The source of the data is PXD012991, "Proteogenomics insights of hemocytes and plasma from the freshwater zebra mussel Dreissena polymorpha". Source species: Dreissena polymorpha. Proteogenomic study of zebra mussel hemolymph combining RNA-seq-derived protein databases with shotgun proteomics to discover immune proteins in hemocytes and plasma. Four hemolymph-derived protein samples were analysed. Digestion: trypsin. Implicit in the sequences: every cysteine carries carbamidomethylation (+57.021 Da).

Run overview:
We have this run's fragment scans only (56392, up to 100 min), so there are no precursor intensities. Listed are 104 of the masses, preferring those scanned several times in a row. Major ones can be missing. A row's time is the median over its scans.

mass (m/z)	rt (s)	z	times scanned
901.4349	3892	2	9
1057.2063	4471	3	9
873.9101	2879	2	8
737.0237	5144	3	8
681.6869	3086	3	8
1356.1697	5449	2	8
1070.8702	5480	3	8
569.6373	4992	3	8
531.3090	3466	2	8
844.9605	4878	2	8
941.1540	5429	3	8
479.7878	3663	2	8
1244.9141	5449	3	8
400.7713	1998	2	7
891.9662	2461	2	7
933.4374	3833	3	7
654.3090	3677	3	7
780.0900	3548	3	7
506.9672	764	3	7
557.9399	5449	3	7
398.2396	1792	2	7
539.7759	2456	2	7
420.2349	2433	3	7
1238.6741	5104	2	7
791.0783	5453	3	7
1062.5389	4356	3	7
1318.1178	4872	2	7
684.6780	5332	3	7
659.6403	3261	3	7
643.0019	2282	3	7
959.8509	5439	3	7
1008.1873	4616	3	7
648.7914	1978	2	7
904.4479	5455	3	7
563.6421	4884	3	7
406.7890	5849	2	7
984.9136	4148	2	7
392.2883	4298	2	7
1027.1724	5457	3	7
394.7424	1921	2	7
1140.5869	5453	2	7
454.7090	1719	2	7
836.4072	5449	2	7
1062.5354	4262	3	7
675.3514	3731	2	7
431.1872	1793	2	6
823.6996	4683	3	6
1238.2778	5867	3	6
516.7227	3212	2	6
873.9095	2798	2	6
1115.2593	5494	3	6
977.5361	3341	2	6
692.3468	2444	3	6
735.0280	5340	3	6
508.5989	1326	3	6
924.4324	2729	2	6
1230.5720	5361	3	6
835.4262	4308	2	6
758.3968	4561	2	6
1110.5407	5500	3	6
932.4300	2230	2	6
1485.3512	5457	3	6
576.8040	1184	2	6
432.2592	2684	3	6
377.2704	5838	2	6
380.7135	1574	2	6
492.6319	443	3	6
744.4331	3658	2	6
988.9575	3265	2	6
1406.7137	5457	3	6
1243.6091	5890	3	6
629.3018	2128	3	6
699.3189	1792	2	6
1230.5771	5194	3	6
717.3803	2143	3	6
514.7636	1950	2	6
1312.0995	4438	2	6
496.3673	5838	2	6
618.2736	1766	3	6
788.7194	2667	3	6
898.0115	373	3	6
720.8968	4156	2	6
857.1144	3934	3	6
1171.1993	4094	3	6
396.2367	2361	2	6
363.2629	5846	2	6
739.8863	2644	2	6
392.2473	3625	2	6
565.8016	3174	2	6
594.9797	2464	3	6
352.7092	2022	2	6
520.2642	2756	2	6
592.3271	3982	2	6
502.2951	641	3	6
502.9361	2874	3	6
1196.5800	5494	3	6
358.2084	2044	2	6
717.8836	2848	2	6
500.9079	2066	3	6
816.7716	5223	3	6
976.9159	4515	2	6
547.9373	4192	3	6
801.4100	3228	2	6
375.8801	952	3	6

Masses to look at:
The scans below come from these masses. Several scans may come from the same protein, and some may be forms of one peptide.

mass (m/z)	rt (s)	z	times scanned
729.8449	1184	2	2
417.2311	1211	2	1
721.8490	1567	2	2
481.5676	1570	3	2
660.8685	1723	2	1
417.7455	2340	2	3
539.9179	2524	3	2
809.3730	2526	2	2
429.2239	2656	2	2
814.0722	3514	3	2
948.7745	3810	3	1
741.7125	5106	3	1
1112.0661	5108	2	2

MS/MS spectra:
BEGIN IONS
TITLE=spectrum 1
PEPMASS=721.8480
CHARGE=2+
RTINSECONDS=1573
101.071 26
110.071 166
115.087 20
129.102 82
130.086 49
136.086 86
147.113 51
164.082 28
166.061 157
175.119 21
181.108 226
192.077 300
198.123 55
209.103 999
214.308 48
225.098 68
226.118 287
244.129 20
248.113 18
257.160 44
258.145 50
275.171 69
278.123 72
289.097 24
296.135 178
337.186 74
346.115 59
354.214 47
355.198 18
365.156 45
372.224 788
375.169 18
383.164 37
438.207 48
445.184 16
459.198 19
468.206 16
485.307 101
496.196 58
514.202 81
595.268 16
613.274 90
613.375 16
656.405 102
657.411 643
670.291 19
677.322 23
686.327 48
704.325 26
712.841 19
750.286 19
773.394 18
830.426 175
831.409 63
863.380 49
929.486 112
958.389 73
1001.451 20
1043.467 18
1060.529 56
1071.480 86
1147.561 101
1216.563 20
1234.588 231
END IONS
Fragment matches: {"147.113": "y1 +K", "275.171": "y2 +Q", "372.224": "y3 +P", "485.307": "y4 +L", "613.375": "y5 +Q", "773.394": "y6 +C", "830.426": "y7 +G", "929.486": "y8 +V", "1060.529": "y9 +M", "1147.561": "y10 +S", "1234.588": "y11 +S", "686.327": "y12++ +H", "209.103": "b2 +AH", "296.135": "b3 +S", "383.164": "b4 +S", "514.202": "b5 +M", "613.274": "b6 +V", "670.291": "b7 +G", "958.389": "b9 +CQ", "1071.480": "b10 +L", "129.102": "y1-H2O", "130.086": "y1-NH3", "257.160": "y2-H2O", "258.145": "y2-NH3", "354.214": "y3-H2O", "355.198": "y3-NH3", "677.322": "y12-H2O++", "278.123": "b3-H2O", "365.156": "b4-H2O", "496.196": "b5-H2O", "595.268": "b6-H2O", "181.108": "a2", "712.841": "p-H2O++", "198.123": "int. PQ-CO", "225.098": "int. HS", "226.118": "int. PQ", "289.097": "int. CQ", "346.115": "int. GCQ", "375.169": "int. SMVG", "445.184": "int. VGCQ", "459.198": "int. GCQL", "101.071": "imm. Q", "110.071": "imm. H"}
Sequence: AHSSMVGCQLPQK (prob. 0.99)

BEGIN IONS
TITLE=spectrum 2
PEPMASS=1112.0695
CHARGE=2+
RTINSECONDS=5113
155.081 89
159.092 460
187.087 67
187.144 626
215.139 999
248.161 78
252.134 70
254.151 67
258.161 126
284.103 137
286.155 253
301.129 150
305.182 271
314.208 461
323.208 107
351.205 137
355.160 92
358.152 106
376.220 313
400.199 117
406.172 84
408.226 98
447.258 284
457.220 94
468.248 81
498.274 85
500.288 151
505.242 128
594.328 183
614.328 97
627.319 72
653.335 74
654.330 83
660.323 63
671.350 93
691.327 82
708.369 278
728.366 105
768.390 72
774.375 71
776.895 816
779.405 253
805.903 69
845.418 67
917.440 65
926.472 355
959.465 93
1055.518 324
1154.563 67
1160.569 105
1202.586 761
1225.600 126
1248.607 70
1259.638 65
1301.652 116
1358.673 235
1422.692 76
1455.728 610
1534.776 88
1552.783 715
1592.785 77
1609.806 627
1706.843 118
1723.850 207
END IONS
Fragment matches: {"248.161": "y2 +TK", "305.182": "y3 +G", "376.220": "y4 +A", "447.258": "y5 +A", "594.328": "y6 +F", "708.369": "y7 +N", "779.405": "y8 +A", "926.472": "y9 +F", "1055.518": "y10 +E", "1202.586": "y11 +F", "1301.652": "y12 +V", "1358.673": "y13 +G", "1455.728": "y14 +P", "728.366": "y14++", "1552.783": "y15 +P", "776.895": "y15++", "1609.806": "y16 +G", "1723.850": "y17 +N", "215.139": "b2 +TI", "314.208": "b3 +V", "500.288": "b4 +W", "614.328": "b5 +N", "671.350": "b6 +G", "1534.776": "y15-H2O", "1592.785": "y16-NH3", "654.330": "b6-NH3", "187.144": "a2", "155.081": "int. GP", "252.134": "int. GPP", "254.151": "int. PGV", "258.161": "int. VW-CO", "286.155": "int. VW", "301.129": "int. WN", "351.205": "int. PPGV", "358.152": "int. WNG", "400.199": "int. VWN", "457.220": "int. VWNG", "498.274": "int. PPGVF", "627.319": "int. PPGVFE", "159.092": "imm. W"}
Sequence: TIVWNGPPGVFEFANFAAGTK (prob. 0.99)

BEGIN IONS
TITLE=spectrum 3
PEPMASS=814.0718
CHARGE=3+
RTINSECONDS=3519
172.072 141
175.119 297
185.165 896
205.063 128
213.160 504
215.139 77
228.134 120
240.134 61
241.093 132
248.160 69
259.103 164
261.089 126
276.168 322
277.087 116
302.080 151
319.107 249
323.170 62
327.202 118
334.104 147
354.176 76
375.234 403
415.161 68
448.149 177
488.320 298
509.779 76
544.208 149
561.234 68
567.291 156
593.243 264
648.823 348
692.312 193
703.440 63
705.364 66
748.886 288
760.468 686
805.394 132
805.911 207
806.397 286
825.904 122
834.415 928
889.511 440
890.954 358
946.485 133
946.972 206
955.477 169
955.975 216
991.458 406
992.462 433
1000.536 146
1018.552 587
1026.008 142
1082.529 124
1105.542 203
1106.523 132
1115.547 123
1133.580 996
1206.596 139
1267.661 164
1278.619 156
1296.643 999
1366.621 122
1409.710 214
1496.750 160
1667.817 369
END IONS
Fragment matches: {"175.119": "y1 +R", "276.168": "y2 +T", "375.234": "y3 +V", "488.320": "y4 +I", "703.440": "y6 +SK", "760.468": "y7 +G", "889.511": "y8 +E", "1018.552": "y9 +E", "509.779": "y9++", "1133.580": "y10 +D", "567.291": "y10++", "1296.643": "y11 +Y", "648.823": "y11++", "1409.710": "y12 +L", "705.364": "y12++", "1496.750": "y13 +S", "748.886": "y13++", "805.911": "y14++ +N", "1667.817": "y15 +G", "834.415": "y15++", "890.954": "y16++ +I", "955.477": "y17++ +E", "213.160": "b2 +VL", "327.202": "b3 +N", "1000.536": "y9-H2O", "1278.619": "y11-H2O", "825.904": "y15-NH3++", "946.485": "y17-H2O++", "946.972": "y17-NH3++", "185.165": "a2", "172.072": "int. NG", "205.063": "int. GM(ox)", "228.134": "int. LN", "241.093": "int. GNS-H2O", "259.103": "int. GNS", "277.087": "int. M(ox)E", "319.107": "int. NGM(ox)", "334.104": "int. GM(ox)E", "448.149": "int. NGM(ox)E", "955.975": "y17++ isotope"}
Sequence: VLNGM(ox)EIGNSLYDEEGSKIVTR (prob. 0.99)

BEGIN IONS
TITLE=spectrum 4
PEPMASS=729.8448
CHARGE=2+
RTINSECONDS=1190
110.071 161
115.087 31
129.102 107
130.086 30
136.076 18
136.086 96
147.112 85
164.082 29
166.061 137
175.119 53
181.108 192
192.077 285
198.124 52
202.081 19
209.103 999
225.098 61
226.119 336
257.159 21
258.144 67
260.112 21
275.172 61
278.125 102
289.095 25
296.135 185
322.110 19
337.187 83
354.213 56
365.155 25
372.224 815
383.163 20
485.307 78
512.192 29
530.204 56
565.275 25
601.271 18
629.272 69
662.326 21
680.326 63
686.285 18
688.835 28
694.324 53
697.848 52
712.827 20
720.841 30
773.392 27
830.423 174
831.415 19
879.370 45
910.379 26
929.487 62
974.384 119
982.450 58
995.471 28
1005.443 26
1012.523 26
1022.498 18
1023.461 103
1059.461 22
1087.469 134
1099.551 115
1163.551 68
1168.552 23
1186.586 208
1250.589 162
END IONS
Against scan 1, the neutral mass is about 15.99 Da heavier. The peaks in common include that scan's b4, y1, y2, y3, y4, y6, y7 and y8. Shifted by that mass: that scan's b5 to 530.204, b6 to 629.272, b7 to 686.285, b9 to 974.384, b10 to 1087.469.
Fragment matches: {"147.112": "y1 +K", "275.172": "y2 +Q", "372.224": "y3 +P", "485.307": "y4 +L", "773.392": "y6 +CQ", "830.423": "y7 +G", "929.487": "y8 +V", "1163.551": "y10 +SM(ox)", "1250.589": "y11 +S", "694.324": "y12++ +H", "209.103": "b2 +AH", "296.135": "b3 +S", "383.163": "b4 +S", "530.204": "b5 +M(ox)", "629.272": "b6 +V", "686.285": "b7 +G", "974.384": "b9 +CQ", "1087.469": "b10 +L", "129.102": "y1-H2O", "130.086": "y1-NH3", "257.159": "y2-H2O", "258.144": "y2-NH3", "354.213": "y3-H2O", "1012.523": "y9-CH4SO", "1099.551": "y10-CH4SO", "1186.586": "y11-CH4SO", "662.326": "y12-CH4SO++", "278.125": "b3-H2O", "365.155": "b4-H2O", "512.192": "b5-H2O", "565.275": "b6-CH4SO", "910.379": "b9-CH4SO", "1023.461": "b10-CH4SO", "181.108": "a2", "697.848": "p-CH4SO++", "720.841": "p-H2O++", "198.124": "int. PQ-CO", "225.098": "int. HS", "226.119": "int. PQ", "289.095": "int. CQ", "110.071": "imm. H"}
Sequence: AHSSM(ox)VGCQLPQK (prob. 0.99)

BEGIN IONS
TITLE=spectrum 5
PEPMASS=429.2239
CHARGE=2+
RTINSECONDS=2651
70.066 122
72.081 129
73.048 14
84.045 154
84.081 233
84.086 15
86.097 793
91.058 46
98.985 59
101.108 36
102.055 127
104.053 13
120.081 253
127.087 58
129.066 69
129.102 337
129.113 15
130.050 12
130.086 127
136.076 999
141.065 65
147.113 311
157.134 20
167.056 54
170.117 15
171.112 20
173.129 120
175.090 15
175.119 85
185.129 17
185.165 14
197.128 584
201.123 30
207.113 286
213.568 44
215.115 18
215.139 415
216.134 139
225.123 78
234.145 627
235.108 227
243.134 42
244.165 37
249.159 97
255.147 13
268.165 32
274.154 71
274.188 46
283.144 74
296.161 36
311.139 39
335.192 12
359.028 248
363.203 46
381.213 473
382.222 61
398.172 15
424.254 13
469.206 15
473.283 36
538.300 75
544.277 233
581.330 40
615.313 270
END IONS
Fragment matches: {"147.113": "y1 +K", "234.145": "y2 +S", "381.213": "y3 +F", "544.277": "y4 +Y", "615.313": "y5 +A", "243.134": "b2 +EL", "129.102": "y1-H2O", "130.086": "y1-NH3", "216.134": "y2-H2O", "363.203": "y3-H2O", "225.123": "b2-H2O", "296.161": "b3-H2O", "102.055": "a1", "215.139": "a2", "157.134": "int. LA-CO", "185.129": "int. LA", "207.113": "int. AY-CO", "235.108": "int. AY", "283.144": "int. YF-CO", "311.139": "int. YF", "398.172": "int. YFS", "469.206": "int. AYFS", "84.045": "imm. E-H2O", "84.081": "imm. K-NH3", "86.097": "imm. L/I", "101.108": "imm. K", "120.081": "imm. F", "136.076": "imm. Y"}
Sequence: ELAYFSK (prob. 0.98)

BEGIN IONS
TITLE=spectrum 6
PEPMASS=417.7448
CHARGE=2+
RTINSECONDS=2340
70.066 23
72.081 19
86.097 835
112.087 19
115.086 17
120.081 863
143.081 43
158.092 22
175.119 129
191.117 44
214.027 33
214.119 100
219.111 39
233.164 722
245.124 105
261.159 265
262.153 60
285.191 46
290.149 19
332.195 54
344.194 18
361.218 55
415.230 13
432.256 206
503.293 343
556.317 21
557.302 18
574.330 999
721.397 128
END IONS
Fragment matches: {"175.119": "y1 +R", "262.153": "y2 +S", "361.218": "y3 +V", "432.256": "y4 +A", "503.293": "y5 +A", "574.330": "y6 +A", "721.397": "y7 +F", "261.159": "b2 +LF", "332.195": "b3 +A", "158.092": "y1-NH3", "245.124": "y2-NH3", "344.194": "y3-NH3", "415.230": "y4-NH3", "556.317": "y6-H2O", "557.302": "y6-NH3", "233.164": "a2", "115.086": "int. AA-CO", "143.081": "int. AA", "191.117": "int. FA-CO", "214.119": "int. AAA", "219.111": "int. FA", "290.149": "int. FAA", "72.081": "imm. V", "86.097": "imm. L/I", "112.087": "imm. R-NH3", "120.081": "imm. F"}
Sequence: LFAAAVSR (prob. 0.99)

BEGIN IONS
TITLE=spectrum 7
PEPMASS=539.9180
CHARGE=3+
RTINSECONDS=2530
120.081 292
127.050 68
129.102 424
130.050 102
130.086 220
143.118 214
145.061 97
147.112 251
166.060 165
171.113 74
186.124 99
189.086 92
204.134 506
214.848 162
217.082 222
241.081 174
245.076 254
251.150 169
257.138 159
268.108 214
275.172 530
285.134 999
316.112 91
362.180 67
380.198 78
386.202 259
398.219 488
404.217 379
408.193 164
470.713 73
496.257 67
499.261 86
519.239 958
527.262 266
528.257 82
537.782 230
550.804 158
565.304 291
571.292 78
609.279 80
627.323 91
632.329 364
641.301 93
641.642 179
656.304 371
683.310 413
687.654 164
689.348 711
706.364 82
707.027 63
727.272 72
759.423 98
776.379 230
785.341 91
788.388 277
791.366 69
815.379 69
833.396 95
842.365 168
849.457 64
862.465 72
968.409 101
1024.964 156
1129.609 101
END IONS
Fragment matches: {"147.112": "y1 +K", "204.134": "y2 +G", "275.172": "y3 +A", "404.217": "y4 +E", "519.239": "y5 +D", "632.329": "y6 +L", "689.348": "y7 +G", "776.379": "y8 +S", "833.396": "y9 +G", "285.134": "b2 +FH", "398.219": "b3 +L", "527.262": "b4 +E", "656.304": "b5 +E", "785.341": "b6 +E", "842.365": "b7 +G", "129.102": "y1-H2O", "130.086": "y1-NH3", "186.124": "y2-H2O", "386.202": "y4-H2O", "408.193": "y9-H2O++", "968.409": "b9-H2O", "257.138": "a2", "127.050": "int. GS-H2O", "143.118": "int. GL-CO", "145.061": "int. GS", "171.113": "int. GL", "217.082": "int. DE-CO", "245.076": "int. DE", "251.150": "int. HL", "316.112": "int. EEG", "120.081": "imm. F"}
Sequence: FHLEEEGSGLDEAGK (prob. 0.99)

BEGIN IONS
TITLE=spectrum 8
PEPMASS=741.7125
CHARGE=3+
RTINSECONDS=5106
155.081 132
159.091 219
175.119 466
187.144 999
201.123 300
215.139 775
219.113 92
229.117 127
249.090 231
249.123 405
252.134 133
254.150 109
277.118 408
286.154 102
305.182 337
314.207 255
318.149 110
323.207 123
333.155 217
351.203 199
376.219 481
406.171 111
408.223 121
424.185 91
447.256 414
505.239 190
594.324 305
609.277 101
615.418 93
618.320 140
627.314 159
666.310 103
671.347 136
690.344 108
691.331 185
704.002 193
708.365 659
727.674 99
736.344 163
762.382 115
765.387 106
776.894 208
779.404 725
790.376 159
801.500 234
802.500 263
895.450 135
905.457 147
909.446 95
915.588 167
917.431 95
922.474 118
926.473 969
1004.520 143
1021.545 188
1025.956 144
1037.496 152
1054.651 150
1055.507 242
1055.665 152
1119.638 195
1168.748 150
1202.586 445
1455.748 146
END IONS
Same neutral mass as scan 2, at another charge and at about the same time. Recurring here: that scan's y5, y6, y7, y8, y9, y10, y11 and y15++.
Fragment matches: {"305.182": "y3 +GTK", "376.219": "y4 +A", "447.256": "y5 +A", "594.324": "y6 +F", "708.365": "y7 +N", "779.404": "y8 +A", "926.473": "y9 +F", "1055.507": "y10 +E", "1202.586": "y11 +F", "776.894": "y15++", "215.139": "b2 +TI", "314.207": "b3 +V", "671.347": "b6 +WNG", "922.474": "b9 +PPG", "1021.545": "b10 +V", "762.382": "y8-NH3", "909.446": "y9-NH3", "1037.496": "y10-H2O", "905.457": "b9-NH3", "1004.520": "b10-NH3", "187.144": "a2", "155.081": "int. GP", "219.113": "int. FA", "249.123": "int. FE-CO", "252.134": "int. GPP", "254.150": "int. PGV", "277.118": "int. FE", "286.154": "int. VW", "333.155": "int. FAN", "351.203": "int. PPGV", "424.185": "int. FEF", "627.314": "int. PPGVFE", "159.091": "imm. W"}
Sequence: TIVWNGPPGVFEFANFAAGTK (prob. 0.99)

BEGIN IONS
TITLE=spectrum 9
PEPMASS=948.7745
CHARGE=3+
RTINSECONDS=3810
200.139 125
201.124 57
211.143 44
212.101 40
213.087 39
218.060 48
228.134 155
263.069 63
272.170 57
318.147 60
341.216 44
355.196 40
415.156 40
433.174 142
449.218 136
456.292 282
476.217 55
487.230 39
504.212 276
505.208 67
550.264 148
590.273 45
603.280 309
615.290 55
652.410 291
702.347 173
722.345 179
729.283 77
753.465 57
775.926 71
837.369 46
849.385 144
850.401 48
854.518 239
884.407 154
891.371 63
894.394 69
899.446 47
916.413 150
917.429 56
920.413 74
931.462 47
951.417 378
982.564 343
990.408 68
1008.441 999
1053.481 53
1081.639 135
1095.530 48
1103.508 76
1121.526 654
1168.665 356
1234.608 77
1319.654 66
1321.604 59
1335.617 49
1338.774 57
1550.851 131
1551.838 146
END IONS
Fragment matches: {"449.218": "y4", "550.264": "y5 +T", "722.345": "y7 +TA", "837.369": "y8 +D", "894.394": "y9 +G", "951.417": "y10 +G", "476.217": "y10++", "1008.441": "y11 +G", "1121.526": "y12 +I", "1234.608": "y13 +I", "318.147": "b3 +AVM(ox)", "433.174": "b4 +D", "504.212": "b5 +A", "603.280": "b6 +V", "702.347": "b7 +V", "849.385": "b8 +M(ox)", "920.413": "b9 +A", "200.139": "y2-H2O", "201.124": "y2-NH3", "1103.508": "y12-H2O", "228.134": "int. IGG", "263.069": "int. M(ox)D", "341.216": "int. IIGG"}
Sequence: AVM(ox)DAVVM(ox)ATENGSTTIIGGGDTATCAAK (prob. 0.99)

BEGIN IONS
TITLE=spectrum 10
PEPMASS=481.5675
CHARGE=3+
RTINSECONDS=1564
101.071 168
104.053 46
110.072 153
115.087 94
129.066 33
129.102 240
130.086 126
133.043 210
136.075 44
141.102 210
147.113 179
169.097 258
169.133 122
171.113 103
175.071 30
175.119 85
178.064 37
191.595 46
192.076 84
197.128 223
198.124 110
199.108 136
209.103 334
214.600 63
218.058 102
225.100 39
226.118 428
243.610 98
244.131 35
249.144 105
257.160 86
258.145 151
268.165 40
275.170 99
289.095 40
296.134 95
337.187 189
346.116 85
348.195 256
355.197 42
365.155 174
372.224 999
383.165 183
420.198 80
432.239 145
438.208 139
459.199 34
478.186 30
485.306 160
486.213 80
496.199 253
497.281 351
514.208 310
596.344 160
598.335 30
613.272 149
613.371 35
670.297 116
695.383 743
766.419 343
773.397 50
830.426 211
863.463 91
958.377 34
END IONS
Same neutral mass as scan 1, in a different charge state and at about the same time. Recurring here: scan 1's b9, y1, y2, y3, y4, y5, y6 and y7.
Fragment matches: {"147.113": "y1 +K", "275.170": "y2 +Q", "372.224": "y3 +P", "485.306": "y4 +L", "613.371": "y5 +Q", "773.397": "y6 +C", "830.426": "y7 +G", "209.103": "b2 +AH", "296.134": "b3 +S", "383.165": "b4 +S", "514.208": "b5 +M", "613.272": "b6 +V", "670.297": "b7 +G", "958.377": "b9 +CQ", "129.102": "y1-H2O", "130.086": "y1-NH3", "257.160": "y2-H2O", "258.145": "y2-NH3", "355.197": "y3-NH3", "596.344": "y5-NH3", "365.155": "b4-H2O", "496.199": "b5-H2O", "486.213": "a5", "175.071": "int. SS", "198.124": "int. PQ-CO", "218.058": "int. GC", "225.100": "int. HS", "226.118": "int. PQ", "289.095": "int. CQ", "346.116": "int. GCQ", "459.199": "int. GCQL", "101.071": "imm. Q", "104.053": "imm. M", "110.072": "imm. H", "133.043": "imm. C(cam)"}
Sequence: AHSSMVGCQLPQK (prob. 0.99)

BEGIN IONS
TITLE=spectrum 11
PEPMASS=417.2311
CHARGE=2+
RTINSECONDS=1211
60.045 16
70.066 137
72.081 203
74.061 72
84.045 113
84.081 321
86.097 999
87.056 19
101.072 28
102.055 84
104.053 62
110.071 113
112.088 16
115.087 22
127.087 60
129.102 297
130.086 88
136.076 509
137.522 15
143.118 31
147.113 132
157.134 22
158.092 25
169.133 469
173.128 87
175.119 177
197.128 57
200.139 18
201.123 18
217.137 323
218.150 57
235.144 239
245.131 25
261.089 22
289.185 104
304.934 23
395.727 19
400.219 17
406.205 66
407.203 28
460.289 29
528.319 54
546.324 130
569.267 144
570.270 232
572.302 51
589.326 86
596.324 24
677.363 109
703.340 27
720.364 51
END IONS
Fragment matches: {"147.113": "y1 +K", "218.150": "y2 +A", "289.185": "y3 +A", "460.289": "y4 +K(carb)", "589.326": "y5 +E", "720.364": "y6 +M", "245.131": "b2 +LM", "129.102": "y1-H2O", "130.086": "y1-NH3", "200.139": "y2-H2O", "201.123": "y2-NH3", "572.302": "y5-NH3", "703.340": "y6-NH3", "217.137": "a2", "84.045": "imm. E-H2O", "84.081": "imm. K-NH3", "86.097": "imm. L/I", "102.055": "imm. E", "104.053": "imm. M"}
Sequence: LMEK(carb)AAK (prob. 0.75); alternatively other (prob. 0.25)

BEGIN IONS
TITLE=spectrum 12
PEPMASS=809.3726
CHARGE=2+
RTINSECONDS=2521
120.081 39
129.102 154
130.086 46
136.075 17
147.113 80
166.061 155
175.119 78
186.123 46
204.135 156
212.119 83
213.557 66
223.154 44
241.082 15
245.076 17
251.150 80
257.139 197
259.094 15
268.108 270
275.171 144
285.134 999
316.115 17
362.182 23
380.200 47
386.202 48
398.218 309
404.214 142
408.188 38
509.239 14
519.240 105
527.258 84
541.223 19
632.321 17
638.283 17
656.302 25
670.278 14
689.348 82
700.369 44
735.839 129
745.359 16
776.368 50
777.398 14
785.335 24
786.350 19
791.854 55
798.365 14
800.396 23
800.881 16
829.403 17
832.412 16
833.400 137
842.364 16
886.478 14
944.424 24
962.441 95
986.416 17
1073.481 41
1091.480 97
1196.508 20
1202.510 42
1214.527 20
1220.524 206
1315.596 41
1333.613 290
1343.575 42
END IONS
Same neutral mass as scan 7, at another charge and at about the same time. Shared peaks include that scan's y2, y3, y4, y5, y6, y7, y8 and y9.
Fragment matches: {"147.113": "y1 +K", "204.135": "y2 +G", "275.171": "y3 +A", "404.214": "y4 +E", "519.240": "y5 +D", "632.321": "y6 +L", "689.348": "y7 +G", "776.368": "y8 +S", "833.400": "y9 +G", "962.441": "y10 +E", "1091.480": "y11 +E", "1220.524": "y12 +E", "1333.613": "y13 +L", "735.839": "y14++ +H", "285.134": "b2 +FH", "398.218": "b3 +L", "527.258": "b4 +E", "656.302": "b5 +E", "785.335": "b6 +E", "842.364": "b7 +G", "986.416": "b9 +SG", "1214.527": "b11 +LD", "1343.575": "b12 +E", "129.102": "y1-H2O", "130.086": "y1-NH3", "186.123": "y2-H2O", "386.202": "y4-H2O", "944.424": "y10-H2O", "1073.481": "y11-H2O", "1202.510": "y12-H2O", "1315.596": "y13-H2O", "638.283": "b5-H2O", "1196.508": "b11-H2O", "257.139": "a2", "223.154": "int. HL-CO", "241.082": "int. EE-H2O", "245.076": "int. DE", "251.150": "int. HL", "259.094": "int. EE", "316.115": "int. EEG", "120.081": "imm. F"}
Sequence: FHLEEEGSGLDEAGK (prob. 0.99)

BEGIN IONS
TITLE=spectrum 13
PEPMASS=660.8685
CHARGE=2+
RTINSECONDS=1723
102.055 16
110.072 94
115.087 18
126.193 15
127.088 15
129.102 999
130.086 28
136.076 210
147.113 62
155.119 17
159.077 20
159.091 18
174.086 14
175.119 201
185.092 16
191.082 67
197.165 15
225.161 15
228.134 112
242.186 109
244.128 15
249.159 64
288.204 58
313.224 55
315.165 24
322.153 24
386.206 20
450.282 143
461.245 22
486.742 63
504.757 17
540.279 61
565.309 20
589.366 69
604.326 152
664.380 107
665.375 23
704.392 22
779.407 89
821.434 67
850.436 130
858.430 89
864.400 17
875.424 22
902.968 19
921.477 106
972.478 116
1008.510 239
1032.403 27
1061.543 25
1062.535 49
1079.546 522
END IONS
Fragment matches: {"175.119": "y1 +R", "450.282": "y3 +KF", "565.309": "y4 +D", "664.380": "y5 +V", "779.407": "y6 +D", "850.436": "y7 +A", "921.477": "y8 +A", "461.245": "y8++", "1008.510": "y9 +S", "504.757": "y9++", "1079.546": "y10 +A", "540.279": "y10++", "604.326": "y11++ +K", "242.186": "b2 +IK", "313.224": "b3 +A", "1061.543": "y10-H2O", "1062.535": "y10-NH3", "225.161": "b2-NH3", "159.077": "int. AS", "244.128": "int. DK"}
Sequence: IKASAADVDKFR (prob. 0.99)

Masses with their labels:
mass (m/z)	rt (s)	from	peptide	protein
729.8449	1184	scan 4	AHSSM(ox)VGCQLPQK	Phosphoglycerate kinase (A0A9D4H9A4)
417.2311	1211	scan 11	LMEK(carb)AAK (uncertain)	Phosphoglycerate kinase (A0A9D4H9A4), if the peptide is right
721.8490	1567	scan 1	AHSSMVGCQLPQK	Phosphoglycerate kinase (A0A9D4H9A4)
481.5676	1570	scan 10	AHSSMVGCQLPQK	Phosphoglycerate kinase (A0A9D4H9A4)
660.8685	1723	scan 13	IKASAADVDKFR	Phosphoglycerate kinase (A0A9D4H9A4)
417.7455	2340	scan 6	LFAAAVSR	Phosphoglycerate kinase (A0A9D4H9A4)
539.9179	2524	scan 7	FHLEEEGSGLDEAGK	Phosphoglycerate kinase (A0A9D4H9A4)
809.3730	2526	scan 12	FHLEEEGSGLDEAGK	Phosphoglycerate kinase (A0A9D4H9A4)
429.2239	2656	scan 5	ELAYFSK	Phosphoglycerate kinase (A0A9D4H9A4)
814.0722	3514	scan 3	VLNGM(ox)EIGNSLYDEEGSKIVTR	Phosphoglycerate kinase (A0A9D4H9A4)
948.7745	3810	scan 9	AVM(ox)DAVVM(ox)ATENGSTTIIGGGDTATCAAK	Phosphoglycerate kinase (A0A9D4H9A4)
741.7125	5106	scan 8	TIVWNGPPGVFEFANFAAGTK	Phosphoglycerate kinase (A0A9D4H9A4)
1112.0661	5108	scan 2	TIVWNGPPGVFEFANFAAGTK	Phosphoglycerate kinase (A0A9D4H9A4)

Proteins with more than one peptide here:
- Scans 1, 2, 3, 4, 5, 6, 7, 8, 9, 10, 12 and 13: 8 peptides of Phosphoglycerate kinase (DPMN_103136, A0A9D4H9A4). These scans cover residues 122-136, 138-149, 170-182, 191-197, 245-266, 321-328 and 331-380 of its 415 residues. Scan 11 may belong here too.